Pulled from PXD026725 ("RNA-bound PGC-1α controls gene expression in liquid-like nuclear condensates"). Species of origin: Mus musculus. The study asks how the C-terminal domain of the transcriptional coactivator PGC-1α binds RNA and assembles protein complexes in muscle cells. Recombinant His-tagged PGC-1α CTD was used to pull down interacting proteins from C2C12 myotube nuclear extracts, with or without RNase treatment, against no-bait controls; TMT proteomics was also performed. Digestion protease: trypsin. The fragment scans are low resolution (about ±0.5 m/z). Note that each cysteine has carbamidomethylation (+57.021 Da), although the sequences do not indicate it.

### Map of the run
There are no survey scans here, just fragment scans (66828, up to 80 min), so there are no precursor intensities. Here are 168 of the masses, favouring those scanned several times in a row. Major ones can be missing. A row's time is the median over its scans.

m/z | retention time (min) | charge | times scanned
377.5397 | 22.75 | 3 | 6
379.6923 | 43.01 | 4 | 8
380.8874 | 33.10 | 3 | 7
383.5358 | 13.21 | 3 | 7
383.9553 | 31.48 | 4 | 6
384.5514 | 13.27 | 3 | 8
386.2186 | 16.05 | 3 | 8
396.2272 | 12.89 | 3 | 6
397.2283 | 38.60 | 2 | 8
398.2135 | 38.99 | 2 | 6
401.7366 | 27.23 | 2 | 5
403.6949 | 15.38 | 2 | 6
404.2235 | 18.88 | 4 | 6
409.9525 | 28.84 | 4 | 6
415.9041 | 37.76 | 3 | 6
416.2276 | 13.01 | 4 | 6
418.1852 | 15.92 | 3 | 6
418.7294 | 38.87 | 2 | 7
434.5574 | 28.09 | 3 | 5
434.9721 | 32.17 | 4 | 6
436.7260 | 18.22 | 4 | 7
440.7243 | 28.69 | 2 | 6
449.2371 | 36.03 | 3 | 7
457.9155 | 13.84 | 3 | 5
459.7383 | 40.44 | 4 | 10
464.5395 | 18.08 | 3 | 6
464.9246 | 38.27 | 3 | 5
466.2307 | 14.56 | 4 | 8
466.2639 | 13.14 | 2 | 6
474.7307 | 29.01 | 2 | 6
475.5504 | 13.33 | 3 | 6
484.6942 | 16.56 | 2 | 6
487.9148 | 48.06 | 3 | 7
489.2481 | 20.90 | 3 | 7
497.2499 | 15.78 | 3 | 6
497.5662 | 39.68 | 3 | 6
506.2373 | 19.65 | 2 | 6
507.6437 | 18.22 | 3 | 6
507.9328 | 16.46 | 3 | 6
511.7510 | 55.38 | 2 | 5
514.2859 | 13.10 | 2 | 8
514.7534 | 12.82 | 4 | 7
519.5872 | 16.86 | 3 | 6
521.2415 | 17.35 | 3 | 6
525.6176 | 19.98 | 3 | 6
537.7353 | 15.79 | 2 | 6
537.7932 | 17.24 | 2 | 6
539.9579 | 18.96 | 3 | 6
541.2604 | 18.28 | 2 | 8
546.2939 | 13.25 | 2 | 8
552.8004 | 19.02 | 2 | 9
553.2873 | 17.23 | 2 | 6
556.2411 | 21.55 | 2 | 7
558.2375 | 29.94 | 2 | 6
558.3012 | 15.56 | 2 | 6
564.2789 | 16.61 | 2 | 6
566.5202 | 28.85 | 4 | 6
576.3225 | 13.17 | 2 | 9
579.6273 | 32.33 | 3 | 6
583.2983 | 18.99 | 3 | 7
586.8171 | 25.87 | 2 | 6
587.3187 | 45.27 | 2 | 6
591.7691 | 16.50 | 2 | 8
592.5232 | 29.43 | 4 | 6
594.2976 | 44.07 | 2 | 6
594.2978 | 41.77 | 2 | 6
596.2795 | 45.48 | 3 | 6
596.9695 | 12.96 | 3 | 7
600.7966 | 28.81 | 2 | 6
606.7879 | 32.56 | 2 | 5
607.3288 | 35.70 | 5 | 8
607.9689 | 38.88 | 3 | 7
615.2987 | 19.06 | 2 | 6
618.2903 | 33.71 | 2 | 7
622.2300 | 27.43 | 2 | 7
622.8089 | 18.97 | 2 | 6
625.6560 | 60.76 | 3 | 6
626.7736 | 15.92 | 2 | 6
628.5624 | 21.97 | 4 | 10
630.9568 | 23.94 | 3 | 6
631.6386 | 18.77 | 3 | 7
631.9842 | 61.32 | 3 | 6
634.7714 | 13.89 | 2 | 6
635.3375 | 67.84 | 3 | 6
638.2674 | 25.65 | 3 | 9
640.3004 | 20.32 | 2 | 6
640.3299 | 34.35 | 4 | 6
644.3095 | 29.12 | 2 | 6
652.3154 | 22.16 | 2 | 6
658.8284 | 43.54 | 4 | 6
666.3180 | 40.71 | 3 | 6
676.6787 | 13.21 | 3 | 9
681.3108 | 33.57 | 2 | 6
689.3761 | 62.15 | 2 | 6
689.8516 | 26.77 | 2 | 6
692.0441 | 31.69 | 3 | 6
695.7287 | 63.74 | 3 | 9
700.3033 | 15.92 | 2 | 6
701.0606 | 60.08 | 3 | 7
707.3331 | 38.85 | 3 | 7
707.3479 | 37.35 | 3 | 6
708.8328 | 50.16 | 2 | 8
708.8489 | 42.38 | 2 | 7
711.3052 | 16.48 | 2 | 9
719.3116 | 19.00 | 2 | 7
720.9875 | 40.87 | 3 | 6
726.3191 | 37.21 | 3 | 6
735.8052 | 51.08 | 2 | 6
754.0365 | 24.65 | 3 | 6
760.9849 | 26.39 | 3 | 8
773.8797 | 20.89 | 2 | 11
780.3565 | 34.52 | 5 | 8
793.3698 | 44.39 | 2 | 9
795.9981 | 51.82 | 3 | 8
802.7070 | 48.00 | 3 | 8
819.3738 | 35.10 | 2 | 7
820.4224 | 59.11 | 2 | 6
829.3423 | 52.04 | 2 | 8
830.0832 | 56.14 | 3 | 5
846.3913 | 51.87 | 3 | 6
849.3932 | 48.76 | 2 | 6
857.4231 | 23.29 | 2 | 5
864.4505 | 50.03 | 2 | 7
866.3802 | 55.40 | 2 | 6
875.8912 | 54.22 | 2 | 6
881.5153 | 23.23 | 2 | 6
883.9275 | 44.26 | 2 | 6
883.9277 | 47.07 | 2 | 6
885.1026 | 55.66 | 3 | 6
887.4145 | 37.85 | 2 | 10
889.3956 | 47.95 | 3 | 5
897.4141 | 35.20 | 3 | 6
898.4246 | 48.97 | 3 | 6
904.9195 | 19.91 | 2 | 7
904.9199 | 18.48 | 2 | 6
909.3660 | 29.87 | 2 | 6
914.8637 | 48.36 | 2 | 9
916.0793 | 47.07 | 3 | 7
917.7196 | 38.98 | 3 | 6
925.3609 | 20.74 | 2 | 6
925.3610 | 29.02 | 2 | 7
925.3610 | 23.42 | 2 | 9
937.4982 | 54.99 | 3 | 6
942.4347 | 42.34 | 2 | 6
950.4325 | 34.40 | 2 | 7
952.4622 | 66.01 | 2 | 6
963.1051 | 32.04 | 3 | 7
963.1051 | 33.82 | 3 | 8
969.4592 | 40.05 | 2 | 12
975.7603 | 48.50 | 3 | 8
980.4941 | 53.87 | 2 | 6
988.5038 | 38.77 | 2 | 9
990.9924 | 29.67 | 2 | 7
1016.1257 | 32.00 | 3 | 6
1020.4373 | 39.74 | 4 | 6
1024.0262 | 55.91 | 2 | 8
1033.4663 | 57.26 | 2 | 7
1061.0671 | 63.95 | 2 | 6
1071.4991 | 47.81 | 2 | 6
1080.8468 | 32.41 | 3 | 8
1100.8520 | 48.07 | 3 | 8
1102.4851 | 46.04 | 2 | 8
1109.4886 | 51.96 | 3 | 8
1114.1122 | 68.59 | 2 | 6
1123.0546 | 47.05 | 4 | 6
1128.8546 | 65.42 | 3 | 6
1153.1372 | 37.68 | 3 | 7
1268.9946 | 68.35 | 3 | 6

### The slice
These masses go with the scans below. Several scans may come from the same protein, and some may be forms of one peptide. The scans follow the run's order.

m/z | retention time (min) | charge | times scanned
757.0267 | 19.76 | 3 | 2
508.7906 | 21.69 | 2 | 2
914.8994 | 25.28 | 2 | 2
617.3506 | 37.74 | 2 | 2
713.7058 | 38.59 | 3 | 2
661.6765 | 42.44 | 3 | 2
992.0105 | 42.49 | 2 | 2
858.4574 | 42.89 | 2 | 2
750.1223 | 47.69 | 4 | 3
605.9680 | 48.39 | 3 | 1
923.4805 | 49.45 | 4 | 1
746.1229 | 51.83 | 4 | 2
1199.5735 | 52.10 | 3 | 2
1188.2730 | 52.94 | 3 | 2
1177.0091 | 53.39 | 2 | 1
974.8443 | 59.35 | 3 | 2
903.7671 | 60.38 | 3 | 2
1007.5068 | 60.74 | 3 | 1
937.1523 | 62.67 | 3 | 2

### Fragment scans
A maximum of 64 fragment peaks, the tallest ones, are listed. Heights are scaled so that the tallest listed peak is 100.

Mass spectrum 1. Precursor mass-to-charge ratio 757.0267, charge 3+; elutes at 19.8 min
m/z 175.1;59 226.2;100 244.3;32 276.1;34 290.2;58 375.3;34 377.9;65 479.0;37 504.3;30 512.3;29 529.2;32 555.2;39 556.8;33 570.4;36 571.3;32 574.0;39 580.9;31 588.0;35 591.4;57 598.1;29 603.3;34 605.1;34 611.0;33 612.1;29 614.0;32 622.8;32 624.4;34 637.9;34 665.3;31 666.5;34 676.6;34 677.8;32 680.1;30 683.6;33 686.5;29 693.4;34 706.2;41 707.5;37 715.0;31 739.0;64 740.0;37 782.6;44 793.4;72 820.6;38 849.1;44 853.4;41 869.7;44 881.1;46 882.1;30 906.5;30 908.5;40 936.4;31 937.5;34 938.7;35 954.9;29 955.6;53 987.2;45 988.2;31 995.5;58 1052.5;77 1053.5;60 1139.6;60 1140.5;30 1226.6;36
Ranked matches: {"PKSKELVSSSSSGSDSDSEVEK": 0.99}
Source protein: Activated RNA polymerase II transcriptional coactivator p15 (Sub1, P11031)
Peak labels:
226.2 b(2)
1052.5 y(10)
793.4 y(7)
739.0 b(15)++
1139.6 y(11)
1053.5 y(10) 13C
995.5 y(9)
591.4 y(5)
782.6 b(16)++ or b(7)
869.7 b(8)
908.5 y(8)
479.0 b(9)++
570.4 b(5) or y(11)++
1226.6 y(12)
637.9 b(13)++
276.1 y(2)
375.3 y(3)
683.6 b(6)
614.0 y(12)++
504.3 y(4)
1140.5 y(11) 13C

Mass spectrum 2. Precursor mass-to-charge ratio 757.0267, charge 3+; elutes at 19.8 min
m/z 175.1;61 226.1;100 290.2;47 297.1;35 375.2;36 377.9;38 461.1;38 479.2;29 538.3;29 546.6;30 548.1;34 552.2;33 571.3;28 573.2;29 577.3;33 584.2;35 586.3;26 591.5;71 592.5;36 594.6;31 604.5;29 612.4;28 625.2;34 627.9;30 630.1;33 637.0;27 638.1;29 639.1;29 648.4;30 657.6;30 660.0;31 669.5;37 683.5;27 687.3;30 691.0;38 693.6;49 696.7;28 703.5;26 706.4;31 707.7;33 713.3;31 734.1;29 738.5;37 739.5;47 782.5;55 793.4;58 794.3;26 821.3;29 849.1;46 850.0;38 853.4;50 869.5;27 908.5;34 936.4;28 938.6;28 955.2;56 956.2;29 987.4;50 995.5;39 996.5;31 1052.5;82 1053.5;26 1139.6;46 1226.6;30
The same precursor as scan 1 and at about the same time. The peaks in common include that scan's y(3), y(5), y(7), y(8), y(9), y(10), y(11) and y(12).
Ranked matches: {"PKSKELVSSSSSGSDSDSEVEK": 0.99}
Source protein: Activated RNA polymerase II transcriptional coactivator p15 (Sub1, P11031)
Peak labels:
226.1 b(2)
1052.5 y(10)
591.5 y(5)
793.4 y(7)
782.5 b(7) or b(16)++
1139.6 y(11)
995.5 y(9)
377.9 b(11)+++
592.5 y(5) 13C
375.2 y(3)
908.5 y(8)
706.4 y(6)
657.6 y(13)++
1226.6 y(12)
638.1 b(13)++
479.2 b(9)++
938.6 b(9)-H2O
869.5 b(8)
683.5 b(6)
794.3 y(7) 13C
1053.5 y(10) 13C

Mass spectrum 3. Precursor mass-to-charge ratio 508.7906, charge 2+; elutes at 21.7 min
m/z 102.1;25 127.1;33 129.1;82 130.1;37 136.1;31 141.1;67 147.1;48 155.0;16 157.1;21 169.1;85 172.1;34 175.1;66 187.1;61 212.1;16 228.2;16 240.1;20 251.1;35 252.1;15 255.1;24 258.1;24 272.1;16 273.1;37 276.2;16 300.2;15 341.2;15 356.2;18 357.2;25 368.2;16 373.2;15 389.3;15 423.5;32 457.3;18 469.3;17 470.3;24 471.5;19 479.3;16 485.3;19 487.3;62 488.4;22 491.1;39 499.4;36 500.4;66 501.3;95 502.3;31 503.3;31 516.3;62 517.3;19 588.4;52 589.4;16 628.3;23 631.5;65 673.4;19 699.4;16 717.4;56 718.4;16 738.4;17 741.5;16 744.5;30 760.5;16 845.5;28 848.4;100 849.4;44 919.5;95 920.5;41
Ranked matches: {"GNTLKNIEK": 0.99}
Source protein: Splicing factor 1 (Sf1, Q64213)
Peak labels:
129.1 y(1)-H2O
631.5 y(5)
147.1 y(1)
273.1 b(3)
172.1 b(2)
423.5 y(7)++
503.3 y(4)
744.5 y(6)
845.5 y(7)
255.1 b(3)-H2O
628.3 b(6)
485.3 y(4)-H2O
368.2 b(4)-H2O
276.2 y(2)
155.0 b(2)-NH3
741.5 b(7)
389.3 y(3)

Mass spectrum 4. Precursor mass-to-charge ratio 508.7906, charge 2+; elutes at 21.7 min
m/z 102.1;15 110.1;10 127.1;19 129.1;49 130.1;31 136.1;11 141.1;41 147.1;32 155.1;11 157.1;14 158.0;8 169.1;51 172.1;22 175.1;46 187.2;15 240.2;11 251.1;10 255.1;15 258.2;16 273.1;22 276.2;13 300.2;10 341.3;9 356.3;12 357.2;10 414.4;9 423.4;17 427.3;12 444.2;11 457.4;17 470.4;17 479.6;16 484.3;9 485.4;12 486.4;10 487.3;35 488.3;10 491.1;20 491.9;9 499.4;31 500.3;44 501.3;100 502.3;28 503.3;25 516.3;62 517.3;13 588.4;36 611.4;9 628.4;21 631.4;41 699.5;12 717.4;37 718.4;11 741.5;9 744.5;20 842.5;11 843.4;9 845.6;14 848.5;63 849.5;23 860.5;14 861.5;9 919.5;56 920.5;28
The same precursor as scan 3 and at about the same time. Shared peaks include scan 3's b(7), y(1), y(2), y(4), y(5), y(6), y(7) and y(7)++.
Ranked matches: {"GNTLKNIEK": 0.99}
Source protein: Splicing factor 1 (Sf1, Q64213)
Peak labels:
129.1 y(1)-H2O
631.4 y(5)
147.1 y(1)
503.3 y(4)
172.1 b(2)
273.1 b(3)
628.4 b(6)
744.5 y(6)
423.4 y(7)++
258.2 y(2)-H2O
255.1 b(3)-H2O
845.6 y(7)
276.2 y(2)
842.5 a(8)
155.1 b(2)-NH3
741.5 b(7)
611.4 b(6)-NH3

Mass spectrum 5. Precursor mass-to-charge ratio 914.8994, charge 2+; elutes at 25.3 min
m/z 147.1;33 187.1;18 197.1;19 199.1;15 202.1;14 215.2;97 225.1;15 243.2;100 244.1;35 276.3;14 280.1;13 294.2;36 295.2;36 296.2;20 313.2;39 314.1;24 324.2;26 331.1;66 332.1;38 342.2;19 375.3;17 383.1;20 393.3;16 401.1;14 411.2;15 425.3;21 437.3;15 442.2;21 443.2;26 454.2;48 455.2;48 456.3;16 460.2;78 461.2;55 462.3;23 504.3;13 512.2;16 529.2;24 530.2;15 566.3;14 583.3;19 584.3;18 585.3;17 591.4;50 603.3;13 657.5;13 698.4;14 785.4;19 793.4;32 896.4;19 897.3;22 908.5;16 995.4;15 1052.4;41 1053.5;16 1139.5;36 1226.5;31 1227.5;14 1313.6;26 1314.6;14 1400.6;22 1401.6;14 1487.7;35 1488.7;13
Relative to scan 1, this peptide measures about 440.27 Da lighter. The peaks in common include that scan's y(4), y(5), y(7), y(8), y(9), y(10), y(11) and y(12). Shifted by that mass: that scan's b(6) to 243.2 (b(2) here).
Ranked matches: {"ELVSSSSSGSDSDSEVEK": 0.99}
Source protein: Activated RNA polymerase II transcriptional coactivator p15 (Sub1, P11031)
Peak labels:
243.2 b(2)
215.2 a(2)
591.4 y(5)
1052.4 y(10)
1139.5 y(11)
1487.7 y(15)
147.1 y(1)
793.4 y(7)
1226.5 y(12)
1313.6 y(13)
324.2 b(3)-H2O
1400.6 y(14)
342.2 b(3)
375.3 y(3)
908.5 y(8)
1053.5 y(10) 13C
225.1 b(2)-H2O
411.2 b(4)-H2O
995.4 y(9)
276.3 y(2)
1314.6 y(13) 13C
1227.5 y(12) 13C
1401.6 y(14) 13C
504.3 y(4)
1488.7 y(15) 13C
603.3 b(6)
657.5 y(13)++

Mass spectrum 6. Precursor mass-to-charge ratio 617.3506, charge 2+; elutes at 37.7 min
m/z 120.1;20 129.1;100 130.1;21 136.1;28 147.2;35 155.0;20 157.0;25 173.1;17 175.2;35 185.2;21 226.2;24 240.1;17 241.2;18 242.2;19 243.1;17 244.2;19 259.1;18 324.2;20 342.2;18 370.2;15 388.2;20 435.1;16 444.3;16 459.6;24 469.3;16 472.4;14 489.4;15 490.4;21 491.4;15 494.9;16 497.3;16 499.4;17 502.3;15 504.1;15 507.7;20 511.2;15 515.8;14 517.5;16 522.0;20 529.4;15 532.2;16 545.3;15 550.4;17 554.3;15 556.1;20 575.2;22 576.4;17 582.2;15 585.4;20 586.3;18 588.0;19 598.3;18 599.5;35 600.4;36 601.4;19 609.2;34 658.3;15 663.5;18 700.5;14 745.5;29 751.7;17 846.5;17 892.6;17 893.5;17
Ranked matches: {"KNVFSGQVNIK": 0.99}
Source protein: Anillin (Anln, Q8K298)
Peak labels:
129.1 y(1)-H2O
147.2 y(1)
609.2 precursor-NH3++
745.5 y(7)
226.2 b(2)-NH3
120.1 Imm-F
324.2 b(3)-H2O
242.2 y(2)-H2O
342.2 b(3)
892.6 y(8)
489.4 b(4)
658.3 y(6)
472.4 b(4)-NH3

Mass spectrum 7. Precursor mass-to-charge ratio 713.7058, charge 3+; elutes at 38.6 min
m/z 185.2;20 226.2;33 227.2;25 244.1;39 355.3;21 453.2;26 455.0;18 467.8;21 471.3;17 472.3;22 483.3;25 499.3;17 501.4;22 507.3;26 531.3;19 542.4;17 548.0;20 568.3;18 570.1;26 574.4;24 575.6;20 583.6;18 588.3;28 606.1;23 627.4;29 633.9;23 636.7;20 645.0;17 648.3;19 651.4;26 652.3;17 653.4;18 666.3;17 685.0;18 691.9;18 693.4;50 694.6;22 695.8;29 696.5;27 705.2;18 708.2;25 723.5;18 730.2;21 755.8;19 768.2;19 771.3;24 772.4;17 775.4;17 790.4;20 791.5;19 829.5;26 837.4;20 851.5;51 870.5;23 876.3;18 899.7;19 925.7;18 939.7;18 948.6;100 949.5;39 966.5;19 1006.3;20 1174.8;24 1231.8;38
Ranked matches: {"KDPSSNAAHGPLLSASVSSSVK": 0.99}
Source protein: Anillin (Anln, Q8K298)
Peak labels:
948.6 y(20)++
851.5 y(9)
693.4 y(7)
244.1 b(2)
1231.8 y(13)
226.2 b(2)-H2O
507.3 y(5)
771.3 b(8)
1174.8 y(12)
1006.3 y(21)++
455.0 b(9)++
685.0 y(14)++
645.0 b(13)++

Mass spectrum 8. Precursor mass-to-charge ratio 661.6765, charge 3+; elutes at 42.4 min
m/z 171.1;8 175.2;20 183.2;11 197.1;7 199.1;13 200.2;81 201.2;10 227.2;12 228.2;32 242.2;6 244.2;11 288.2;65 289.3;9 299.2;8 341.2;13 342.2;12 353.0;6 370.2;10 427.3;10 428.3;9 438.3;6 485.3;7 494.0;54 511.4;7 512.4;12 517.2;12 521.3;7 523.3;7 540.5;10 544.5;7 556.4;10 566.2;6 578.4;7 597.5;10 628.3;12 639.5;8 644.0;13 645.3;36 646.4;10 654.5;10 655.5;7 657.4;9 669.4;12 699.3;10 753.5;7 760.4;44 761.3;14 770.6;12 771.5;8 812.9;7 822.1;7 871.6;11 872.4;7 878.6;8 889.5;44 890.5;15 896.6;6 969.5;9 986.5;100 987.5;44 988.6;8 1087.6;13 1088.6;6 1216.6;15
Ranked matches: {"NILKQGIETPEDQNDLR": 0.99}
Source protein: Splicing factor 1 (Sf1, Q64213)
Peak labels:
986.5 y(8)
200.2 a(2)
288.2 y(2)
494.0 y(8)++
987.5 y(8) 13C
760.4 y(6)
889.5 y(7)
645.3 y(5)
228.2 b(2)
175.2 y(1)
1216.6 y(10)
890.5 y(7) 13C
761.3 y(6) 13C
1087.6 y(9)
341.2 b(3)
517.2 y(4)
628.3 y(5)-NH3
654.5 b(6)
597.5 b(5)
646.4 y(5) 13C
969.5 y(8)-NH3
299.2 b(5)++
878.6 y(15)++
171.1 b(3)++
822.1 y(14)++
544.5 y(9)++
812.9 y(14)-H2O++
896.6 b(8)
1088.6 y(9) 13C

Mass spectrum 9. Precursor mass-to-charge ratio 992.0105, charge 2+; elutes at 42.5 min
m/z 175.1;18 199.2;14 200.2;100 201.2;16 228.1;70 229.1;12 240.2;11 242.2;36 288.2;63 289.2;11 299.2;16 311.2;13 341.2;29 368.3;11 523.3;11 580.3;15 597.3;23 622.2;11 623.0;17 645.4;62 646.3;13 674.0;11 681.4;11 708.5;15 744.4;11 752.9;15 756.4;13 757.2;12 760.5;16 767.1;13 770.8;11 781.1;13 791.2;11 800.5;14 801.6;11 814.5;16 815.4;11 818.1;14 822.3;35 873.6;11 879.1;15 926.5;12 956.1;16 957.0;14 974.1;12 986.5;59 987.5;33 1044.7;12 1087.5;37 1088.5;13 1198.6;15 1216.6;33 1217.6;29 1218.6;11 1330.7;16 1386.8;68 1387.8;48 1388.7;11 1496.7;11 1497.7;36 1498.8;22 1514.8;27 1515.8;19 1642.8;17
Same neutral mass as scan 8, in a different charge state and at about the same time. Recurring here: scan 8's y(1), y(2), y(5), y(6), y(8), y(9), y(10) and y(14)++.
Ranked matches: {"NILKQGIETPEDQNDLR": 0.99}
Source protein: Splicing factor 1 (Sf1, Q64213)
Peak labels:
200.2 a(2)
228.1 b(2)
1386.8 y(12)
288.2 y(2)
645.4 y(5)
986.5 y(8)
1387.8 y(12) 13C
1087.5 y(9)
1497.7 y(13)-NH3
822.3 y(14)++
987.5 y(8) 13C
1216.6 y(10)
1217.6 y(10) 13C
341.2 b(3)
1514.8 y(13)
597.3 b(5)
1498.8 y(13)-NH3 13C
1515.8 y(13) 13C
175.1 y(1)
1642.8 y(14)
760.5 y(6)
1198.6 y(10)-H2O
580.3 b(5)-NH3
1088.5 y(9) 13C
646.3 y(5) 13C
1496.7 y(13)-H2O

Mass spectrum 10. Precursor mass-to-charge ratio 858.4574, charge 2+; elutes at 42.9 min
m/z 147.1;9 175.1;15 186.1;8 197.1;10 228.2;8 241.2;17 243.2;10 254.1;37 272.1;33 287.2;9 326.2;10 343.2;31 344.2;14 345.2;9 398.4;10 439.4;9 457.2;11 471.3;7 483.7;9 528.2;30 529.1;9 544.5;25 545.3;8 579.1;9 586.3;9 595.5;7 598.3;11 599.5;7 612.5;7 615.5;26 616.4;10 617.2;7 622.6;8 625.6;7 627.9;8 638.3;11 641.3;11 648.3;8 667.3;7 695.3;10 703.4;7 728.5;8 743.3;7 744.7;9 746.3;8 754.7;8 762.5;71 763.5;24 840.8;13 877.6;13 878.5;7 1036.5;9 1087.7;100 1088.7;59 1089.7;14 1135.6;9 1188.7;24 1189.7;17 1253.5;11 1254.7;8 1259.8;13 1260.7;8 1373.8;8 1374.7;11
Ranked matches: {"[Acetyl]-ATGANATPLDFPSKKR": 0.99}
Source protein: Splicing factor 1 (Sf1, Q64213)
Peak labels:
1087.7 y(9)
762.5 y(6)
1088.7 y(9) 13C
254.1 b(3)-H2O
272.1 b(3)
343.2 b(4)
528.2 b(6)
615.5 y(5)
544.5 y(9)++
1188.7 y(10)
763.5 y(6) 13C
1189.7 y(10) 13C
175.1 y(1)
1259.8 y(11)
877.6 y(7)
457.2 b(5)
616.4 y(5) 13C
197.1 b(2)-H2O
439.4 b(5)-H2O
529.1 b(6) 13C
1260.7 y(11) 13C
1373.8 y(12)
612.5 b(7)-NH3
878.5 y(7) 13C

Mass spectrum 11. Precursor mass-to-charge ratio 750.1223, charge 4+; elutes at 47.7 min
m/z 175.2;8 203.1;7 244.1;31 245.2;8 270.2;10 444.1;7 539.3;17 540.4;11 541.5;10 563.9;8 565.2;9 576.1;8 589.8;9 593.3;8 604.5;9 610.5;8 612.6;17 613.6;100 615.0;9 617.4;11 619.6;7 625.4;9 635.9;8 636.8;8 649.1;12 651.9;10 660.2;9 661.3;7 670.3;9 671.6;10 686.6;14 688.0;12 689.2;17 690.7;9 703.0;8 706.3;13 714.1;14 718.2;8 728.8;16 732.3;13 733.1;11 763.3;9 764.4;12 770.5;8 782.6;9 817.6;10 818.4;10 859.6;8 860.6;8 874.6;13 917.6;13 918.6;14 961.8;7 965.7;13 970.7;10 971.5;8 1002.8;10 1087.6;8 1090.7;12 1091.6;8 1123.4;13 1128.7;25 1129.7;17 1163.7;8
Ranked matches: {"KDGQM[Oxidation]LPGEDEPLHALVTANTM[Oxidation]ENVKK": 0.90}
Source protein: Splicing factor 1 (Sf1, Q64213)
Peak labels:
244.1 b(2)
689.2 b(6)
714.1 b(13)++
965.7 b(18)-H2O++
874.6 b(16)++
764.4 y(6)
617.4 y(5)
782.6 b(14)++
1087.6 b(10)
770.5 y(21)+++
718.2 y(13)++
576.1 b(5)

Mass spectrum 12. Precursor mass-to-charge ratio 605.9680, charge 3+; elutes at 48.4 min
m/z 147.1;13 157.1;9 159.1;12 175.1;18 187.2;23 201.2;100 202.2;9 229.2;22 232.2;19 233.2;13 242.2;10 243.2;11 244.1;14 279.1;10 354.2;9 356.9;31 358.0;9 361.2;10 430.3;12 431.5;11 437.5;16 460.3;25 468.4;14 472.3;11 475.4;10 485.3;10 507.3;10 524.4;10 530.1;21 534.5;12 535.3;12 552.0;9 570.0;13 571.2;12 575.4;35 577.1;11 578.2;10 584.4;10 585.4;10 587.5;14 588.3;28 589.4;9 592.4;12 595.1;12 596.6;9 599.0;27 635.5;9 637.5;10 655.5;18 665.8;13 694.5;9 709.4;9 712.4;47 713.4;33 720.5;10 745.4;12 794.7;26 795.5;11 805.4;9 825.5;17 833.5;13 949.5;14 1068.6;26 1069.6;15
Ranked matches: {"DIYDLKDQIHDVEGR": 0.99}
Source protein: Leucine-rich repeat flightless-interacting protein 2 (Lrrfip2, A0A668KLE1)
Peak labels:
201.2 a(2)
712.4 y(6)
575.4 y(5)
356.9 y(6)++ or y(9)+++
599.0 y(10)++
1068.6 y(9)
794.7 y(13)++
460.3 y(4)
229.2 b(2)
232.2 y(2)
175.1 y(1)
655.5 y(11)++
825.5 y(7)
1069.6 y(9) 13C
507.3 b(4)
361.2 y(3)

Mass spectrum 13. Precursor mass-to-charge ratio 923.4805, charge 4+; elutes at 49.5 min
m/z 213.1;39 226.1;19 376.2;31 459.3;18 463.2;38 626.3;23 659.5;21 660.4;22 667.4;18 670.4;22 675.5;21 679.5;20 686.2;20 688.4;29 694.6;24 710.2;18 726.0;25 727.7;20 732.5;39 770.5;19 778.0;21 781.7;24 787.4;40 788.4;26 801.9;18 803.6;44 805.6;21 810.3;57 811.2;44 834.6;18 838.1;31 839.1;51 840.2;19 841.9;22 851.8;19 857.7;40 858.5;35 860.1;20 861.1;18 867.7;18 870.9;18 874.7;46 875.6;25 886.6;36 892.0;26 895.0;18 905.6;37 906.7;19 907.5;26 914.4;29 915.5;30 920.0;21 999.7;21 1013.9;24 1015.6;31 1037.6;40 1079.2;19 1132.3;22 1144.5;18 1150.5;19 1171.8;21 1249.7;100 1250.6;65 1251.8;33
Ranked matches: {"KTLDTEVVEKPTKEETVVENATPDYAAGLVSTQK": 0.90}
Source protein: Negative elongation factor A (Nelfa, Q8BG30)
Peak labels:
1249.7 y(12)
1250.6 y(12) 13C
874.7 y(9)
803.6 y(8)
787.4 b(7)
1037.6 y(10)
732.5 y(7)
213.1 b(2)-NH3
463.2 y(4)
886.6 b(8)
376.2 y(3)
1015.6 b(9)
688.4 b(6)
788.4 b(7) 13C
875.6 y(9) 13C
660.4 a(6)
670.4 b(6)-H2O
675.5 y(6)
770.5 b(7)-NH3

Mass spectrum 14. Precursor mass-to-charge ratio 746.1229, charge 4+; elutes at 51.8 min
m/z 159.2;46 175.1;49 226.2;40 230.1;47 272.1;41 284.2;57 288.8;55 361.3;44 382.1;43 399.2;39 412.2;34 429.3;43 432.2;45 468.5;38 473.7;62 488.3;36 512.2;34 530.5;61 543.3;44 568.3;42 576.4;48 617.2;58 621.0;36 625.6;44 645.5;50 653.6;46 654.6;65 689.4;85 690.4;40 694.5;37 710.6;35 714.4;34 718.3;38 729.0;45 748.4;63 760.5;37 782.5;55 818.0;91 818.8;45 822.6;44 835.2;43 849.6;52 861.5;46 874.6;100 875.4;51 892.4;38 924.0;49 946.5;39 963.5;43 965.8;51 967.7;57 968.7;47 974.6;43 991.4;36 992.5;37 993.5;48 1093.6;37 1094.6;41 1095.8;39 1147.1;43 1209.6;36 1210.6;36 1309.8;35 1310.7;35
Against scan 11, this peptide measures about 16.00 Da lighter. Shared peaks include scan 11's b(5), b(6), b(14)++, b(16)++ and y(5). Shifted by that mass: scan 11's y(6) to 748.4.
Ranked matches: {"KDGQM[Oxidation]LPGEDEPLHALVTANTMENVKK": 0.99}
Source protein: Splicing factor 1 (Sf1, Q64213)
Peak labels:
874.6 b(16)++
818.0 b(15)++
689.4 b(6)
748.4 y(6)
617.2 y(5)
288.8 b(5)++
782.5 b(14)++
849.6 y(7)
924.0 b(17)++
576.4 b(5)
835.2 y(15)++
963.5 y(8)
974.6 b(18)++
1147.1 y(21)++
429.3 b(4)
690.4 b(6) 13C
488.3 y(4)

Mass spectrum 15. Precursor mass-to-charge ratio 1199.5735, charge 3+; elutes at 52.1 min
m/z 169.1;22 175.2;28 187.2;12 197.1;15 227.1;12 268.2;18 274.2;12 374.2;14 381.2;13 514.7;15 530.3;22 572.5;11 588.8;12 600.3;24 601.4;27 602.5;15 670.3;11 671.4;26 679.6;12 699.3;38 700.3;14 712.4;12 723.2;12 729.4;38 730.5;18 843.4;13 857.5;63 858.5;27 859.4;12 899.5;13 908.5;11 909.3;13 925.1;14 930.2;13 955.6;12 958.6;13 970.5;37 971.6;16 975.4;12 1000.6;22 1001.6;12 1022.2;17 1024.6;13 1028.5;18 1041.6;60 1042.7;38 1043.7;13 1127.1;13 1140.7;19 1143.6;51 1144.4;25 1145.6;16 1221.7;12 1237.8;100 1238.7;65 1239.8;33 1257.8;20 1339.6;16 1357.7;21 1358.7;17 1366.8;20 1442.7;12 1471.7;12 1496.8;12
Ranked matches: {"RGNNSAVGSNADLTIEEDEEEEPVALQQAQQVR": 0.99}
Source protein: Caveolae-associated protein 2 (Cavin2, Q63918)
Peak labels:
1237.8 y(11)
1238.7 y(11) 13C
857.5 y(7)
1041.6 y(9)
1143.6 b(12)
699.3 b(7)
729.4 y(6)
1042.7 y(9) 13C
970.5 y(8)
175.2 y(1)
601.4 y(5)
858.5 y(7) 13C
671.4 a(7)
1144.4 b(12) 13C
600.3 b(6)
530.3 y(4)
1357.7 b(14)
1366.8 y(12)
1140.7 y(10)
730.5 y(6) 13C
1028.5 b(11)
1358.7 b(14) 13C
1339.6 b(14)-H2O
971.6 y(8) 13C
197.1 b(2)-NH3
514.7 b(11)++
700.3 b(7) 13C
843.4 b(9)
1024.6 y(9)-NH3
679.6 b(14)++
1442.7 a(15)
712.4 y(6)-NH3
274.2 y(2)
572.5 b(12)++

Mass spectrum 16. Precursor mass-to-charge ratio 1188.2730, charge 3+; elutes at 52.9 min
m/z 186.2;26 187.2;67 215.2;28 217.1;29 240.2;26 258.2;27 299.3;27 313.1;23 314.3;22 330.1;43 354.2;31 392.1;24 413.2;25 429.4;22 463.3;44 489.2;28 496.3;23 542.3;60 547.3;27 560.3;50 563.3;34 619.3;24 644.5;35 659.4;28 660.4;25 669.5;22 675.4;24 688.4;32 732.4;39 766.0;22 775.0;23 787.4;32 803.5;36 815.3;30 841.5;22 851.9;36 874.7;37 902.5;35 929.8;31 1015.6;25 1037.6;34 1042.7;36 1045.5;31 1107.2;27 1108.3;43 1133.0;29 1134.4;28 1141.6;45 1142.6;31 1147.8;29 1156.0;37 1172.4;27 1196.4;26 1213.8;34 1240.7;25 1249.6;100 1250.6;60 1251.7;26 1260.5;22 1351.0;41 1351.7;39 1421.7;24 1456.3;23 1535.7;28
Compared with scan 13, this peptide measures about 128.10 Da lighter. The peaks in common include that scan's y(4), y(6), y(7), y(8), y(9), y(10) and y(12). Shifted by that mass: scan 13's b(6) to 560.3 (b(5) here), b(7) to 659.4 (b(6) here).
Ranked matches: {"TLDTEVVEKPTKEETVVENATPDYAAGLVSTQK": 0.99}
Source protein: Negative elongation factor A (Nelfa, Q8BG30)
Peak labels:
1249.6 y(12)
187.2 a(2)
542.3 b(5)-H2O
1250.6 y(12) 13C
560.3 b(5)
463.3 y(4)
330.1 b(3)
1351.0 y(13)
732.4 y(7)
874.7 y(9)
803.5 y(8)
1213.8 b(11)
1037.6 y(10)
659.4 b(6)
1535.7 y(15)
215.2 b(2)
1107.2 b(20)++
258.2 y(2)-NH3
1015.6 b(9)
413.2 b(4)-H2O
675.4 y(6)
1421.7 y(14)

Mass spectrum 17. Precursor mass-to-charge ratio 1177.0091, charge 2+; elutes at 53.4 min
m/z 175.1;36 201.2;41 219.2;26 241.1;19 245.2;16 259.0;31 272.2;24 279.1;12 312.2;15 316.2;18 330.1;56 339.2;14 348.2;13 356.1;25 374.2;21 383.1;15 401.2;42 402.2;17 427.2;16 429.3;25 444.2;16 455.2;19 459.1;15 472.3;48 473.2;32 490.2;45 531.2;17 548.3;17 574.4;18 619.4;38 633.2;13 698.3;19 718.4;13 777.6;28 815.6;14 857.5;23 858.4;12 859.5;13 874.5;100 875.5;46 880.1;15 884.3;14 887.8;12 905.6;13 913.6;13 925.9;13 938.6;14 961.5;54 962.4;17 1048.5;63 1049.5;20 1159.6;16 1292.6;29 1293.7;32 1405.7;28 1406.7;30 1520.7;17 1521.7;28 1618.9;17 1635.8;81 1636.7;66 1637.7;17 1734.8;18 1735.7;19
Ranked matches: {"EGESSVENETKLEDQMQEDR": 0.85}
Source protein: Caveolae-associated protein 2 (Cavin2, Q63918)
Peak labels:
1635.8 y(13)
1636.7 y(13) 13C
961.5 b(9)
472.3 b(5)-H2O
490.2 b(5)
401.2 y(3)-H2O
175.1 y(1)
1521.7 y(12)
272.2 y(2)-H2O
316.2 b(3)
962.4 b(9) 13C
718.4 b(7)

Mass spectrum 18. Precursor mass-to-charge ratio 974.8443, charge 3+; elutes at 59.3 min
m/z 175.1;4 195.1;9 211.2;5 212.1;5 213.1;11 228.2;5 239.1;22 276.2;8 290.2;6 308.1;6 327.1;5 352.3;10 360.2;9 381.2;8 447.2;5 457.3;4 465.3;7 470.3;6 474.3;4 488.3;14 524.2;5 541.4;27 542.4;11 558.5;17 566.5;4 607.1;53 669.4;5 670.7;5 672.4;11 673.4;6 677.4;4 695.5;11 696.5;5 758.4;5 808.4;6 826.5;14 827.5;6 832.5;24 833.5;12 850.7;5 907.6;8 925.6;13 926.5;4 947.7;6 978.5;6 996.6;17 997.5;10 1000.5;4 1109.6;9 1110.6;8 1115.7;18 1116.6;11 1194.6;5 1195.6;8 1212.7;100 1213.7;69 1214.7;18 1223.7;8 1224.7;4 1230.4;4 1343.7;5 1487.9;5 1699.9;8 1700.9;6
Ranked matches: {"HTLITEMVALNPDFKPPADYKPPATR": 0.99}
Source protein: Splicing factor 1 (Sf1, Q64213)
Peak labels:
1212.7 y(11)
1213.7 y(11) 13C
607.1 y(11)++
541.4 y(5)
832.5 y(7)
239.1 b(2)
1115.7 y(10)
558.5 y(10)++
996.6 b(9)
826.5 b(7)
925.6 b(8)
833.5 y(7) 13C
542.4 y(5) 13C
695.5 b(6)
1116.6 y(10) 13C
997.5 b(9) 13C
352.3 b(3)
1109.6 b(10)
907.6 y(16)++ or b(8)-H2O
276.2 y(2)
1699.9 y(15)
1223.7 b(11)
465.3 b(4)
1700.9 y(15) 13C
827.5 b(7) 13C
947.7 y(8)
808.4 b(7)-H2O
978.5 b(9)-H2O
669.4 y(6)
447.2 b(4)-H2O
1487.9 y(13)
696.5 b(6) 13C
211.2 a(2)
850.7 y(15)++
474.3 y(8)++
566.5 b(5)
1224.7 b(11) 13C
175.1 y(1)
926.5 b(8) 13C
677.4 b(6)-H2O

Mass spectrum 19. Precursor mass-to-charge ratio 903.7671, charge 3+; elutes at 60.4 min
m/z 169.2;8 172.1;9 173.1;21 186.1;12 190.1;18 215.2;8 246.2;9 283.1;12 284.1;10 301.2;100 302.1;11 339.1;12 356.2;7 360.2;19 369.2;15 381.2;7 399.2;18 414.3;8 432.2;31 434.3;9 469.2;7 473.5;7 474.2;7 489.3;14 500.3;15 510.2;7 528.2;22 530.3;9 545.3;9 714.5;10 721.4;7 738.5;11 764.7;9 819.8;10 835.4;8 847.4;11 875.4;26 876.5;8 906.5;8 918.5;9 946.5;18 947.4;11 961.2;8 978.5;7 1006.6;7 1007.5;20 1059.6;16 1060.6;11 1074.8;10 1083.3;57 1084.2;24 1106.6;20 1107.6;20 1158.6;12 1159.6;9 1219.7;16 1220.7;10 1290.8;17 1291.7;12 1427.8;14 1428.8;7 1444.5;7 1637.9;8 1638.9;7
Ranked matches: {"DGQMLPGEDEPLHALVTANTMENVK": 0.99}
Source protein: Splicing factor 1 (Sf1, Q64213)
Peak labels:
301.2 b(3)
1083.3 y(20)++
432.2 b(4)
528.2 b(5)-NH3
173.1 b(2)
1106.6 y(10)
1007.5 y(9)
360.2 y(3)
1290.8 y(12)
1219.7 y(11)
489.3 y(4)
1427.8 y(13)
1291.7 y(12) 13C
283.1 b(3)-H2O
1220.7 y(11) 13C
714.5 y(13)++
819.8 y(15)++
246.2 y(2)
545.3 b(5)
906.5 y(8)
414.3 b(4)-H2O
835.4 y(7)
1637.9 y(15)
721.4 y(6)
1428.8 y(13) 13C
1638.9 y(15) 13C

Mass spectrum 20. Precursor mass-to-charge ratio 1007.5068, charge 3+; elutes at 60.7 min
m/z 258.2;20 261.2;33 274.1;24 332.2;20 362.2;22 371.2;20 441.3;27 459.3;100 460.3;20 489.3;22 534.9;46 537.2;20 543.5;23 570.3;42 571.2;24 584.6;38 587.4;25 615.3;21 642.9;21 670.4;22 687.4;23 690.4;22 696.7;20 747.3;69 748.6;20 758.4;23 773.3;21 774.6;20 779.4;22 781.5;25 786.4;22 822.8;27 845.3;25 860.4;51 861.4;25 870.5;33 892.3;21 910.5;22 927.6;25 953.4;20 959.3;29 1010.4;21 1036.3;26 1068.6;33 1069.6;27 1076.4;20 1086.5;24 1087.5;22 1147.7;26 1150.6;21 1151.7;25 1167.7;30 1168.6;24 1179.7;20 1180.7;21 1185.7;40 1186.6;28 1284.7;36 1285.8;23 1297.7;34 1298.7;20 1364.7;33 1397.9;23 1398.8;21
Ranked matches: {"ITTVFSHAQTVVLCVGCSTVLCQPTGGK": 0.99}
Source protein: Small ribosomal subunit protein eS27 (Rps27, Q6ZWU9) (or a close relative)
Peak labels:
459.3 y(5)
747.3 y(7)
860.4 y(8)
570.3 y(6)-NH3
1185.7 b(11)
1284.7 b(12)
261.2 y(3)
1364.7 y(13)
1068.6 b(10)-H2O
1167.7 b(11)-H2O
441.3 y(5)-H2O
1147.7 y(11)
587.4 y(6)
861.4 y(8) 13C
1168.6 b(11)-H2O 13C
1086.5 b(10)
758.4 a(7)
1285.8 b(12) 13C
1397.9 b(13)
362.2 y(4)
786.4 b(7)
779.4 b(14)++
642.9 b(12)++
1398.8 b(13) 13C
460.3 y(5) 13C

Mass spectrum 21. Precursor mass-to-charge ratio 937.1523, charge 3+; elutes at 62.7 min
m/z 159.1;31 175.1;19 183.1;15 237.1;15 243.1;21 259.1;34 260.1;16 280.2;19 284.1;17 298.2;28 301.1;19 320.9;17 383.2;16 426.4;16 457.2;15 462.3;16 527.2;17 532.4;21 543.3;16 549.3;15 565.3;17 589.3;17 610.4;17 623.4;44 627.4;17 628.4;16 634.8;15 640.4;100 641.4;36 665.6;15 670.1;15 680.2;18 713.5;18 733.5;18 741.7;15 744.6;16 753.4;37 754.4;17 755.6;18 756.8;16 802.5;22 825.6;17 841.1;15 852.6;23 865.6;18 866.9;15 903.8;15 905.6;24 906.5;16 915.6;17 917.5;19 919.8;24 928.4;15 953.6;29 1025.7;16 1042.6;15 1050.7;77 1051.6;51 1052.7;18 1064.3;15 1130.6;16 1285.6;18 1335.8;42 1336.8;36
Ranked matches: {"WNQDTMEQKTVIPGMPTVIPPGLTR": 0.90}
Source protein: Splicing factor 1 (Sf1, Q64213)
Peak labels:
640.4 y(6)
1050.7 y(10)
1051.6 y(10) 13C
1335.8 y(13)
753.4 y(7)
641.4 y(6) 13C
1336.8 y(13) 13C
259.1 y(2)-NH3
159.1 Imm-W
953.6 y(9)
905.6 b(7)
852.6 y(8)
175.1 y(1)
301.1 b(2)
754.4 y(7) 13C
320.9 y(6)++
527.2 b(4)-NH3
284.1 b(2)-NH3
906.5 b(7) 13C
543.3 y(5)

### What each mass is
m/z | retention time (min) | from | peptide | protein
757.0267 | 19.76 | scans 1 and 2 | PKSKELVSSSSSGSDSDSEVEK | Sub1
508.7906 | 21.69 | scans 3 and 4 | GNTLKNIEK | Sf1
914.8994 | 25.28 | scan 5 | ELVSSSSSGSDSDSEVEK | Sub1
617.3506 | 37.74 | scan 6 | KNVFSGQVNIK | Anln
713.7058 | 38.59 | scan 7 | KDPSSNAAHGPLLSASVSSSVK | Anln
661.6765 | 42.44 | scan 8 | NILKQGIETPEDQNDLR | Sf1
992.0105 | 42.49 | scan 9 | NILKQGIETPEDQNDLR | Sf1
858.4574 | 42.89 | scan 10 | [Acetyl]-ATGANATPLDFPSKKR | Sf1
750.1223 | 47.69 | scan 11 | KDGQM[Oxidation]LPGEDEPLHALVTANTM[Oxidation]ENVKK | Sf1
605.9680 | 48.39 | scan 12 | DIYDLKDQIHDVEGR | Lrrfip2
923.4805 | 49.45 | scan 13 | KTLDTEVVEKPTKEETVVENATPDYAAGLVSTQK | Nelfa
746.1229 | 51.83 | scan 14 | KDGQM[Oxidation]LPGEDEPLHALVTANTMENVKK | Sf1
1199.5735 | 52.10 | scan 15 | RGNNSAVGSNADLTIEEDEEEEPVALQQAQQVR | Cavin2
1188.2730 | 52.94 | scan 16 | TLDTEVVEKPTKEETVVENATPDYAAGLVSTQK | Nelfa
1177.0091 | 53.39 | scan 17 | EGESSVENETKLEDQMQEDR | Cavin2
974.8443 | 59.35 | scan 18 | HTLITEMVALNPDFKPPADYKPPATR | Sf1
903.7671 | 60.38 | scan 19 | DGQMLPGEDEPLHALVTANTMENVK | Sf1
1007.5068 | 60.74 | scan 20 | ITTVFSHAQTVVLCVGCSTVLCQPTGGK | Rps27 (or a close relative)
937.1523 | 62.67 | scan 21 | WNQDTMEQKTVIPGMPTVIPPGLTR | Sf1

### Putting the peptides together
- Scans 1, 2 and 5: 2 peptides of Activated RNA polymerase II transcriptional coactivator p15 (Sub1, P11031). These scans cover residues 2-23 of its 127 residues.
- Scans 3, 4, 8, 9, 10, 11, 14, 18, 19 and 21: 7 peptides of Splicing factor 1 (Sf1, Q64213). These scans cover residues 2-17, 22-46, 110-135, 161-169, 191-217 and 224-240 of its 653 residues.
- Scans 6 and 7: 2 peptides of Anillin (Anln, Q8K298). These scans cover residues 269-290 and 702-712 of its 1121 residues.
- Scans 13 and 16: 2 peptides of Negative elongation factor A (Nelfa, Q8BG30). These scans cover residues 276-309 of its 530 residues.
- Scans 15 and 17: 2 peptides of Caveolae-associated protein 2 (Cavin2, Q63918). These scans cover residues 304-323 and 355-387 of its 418 residues.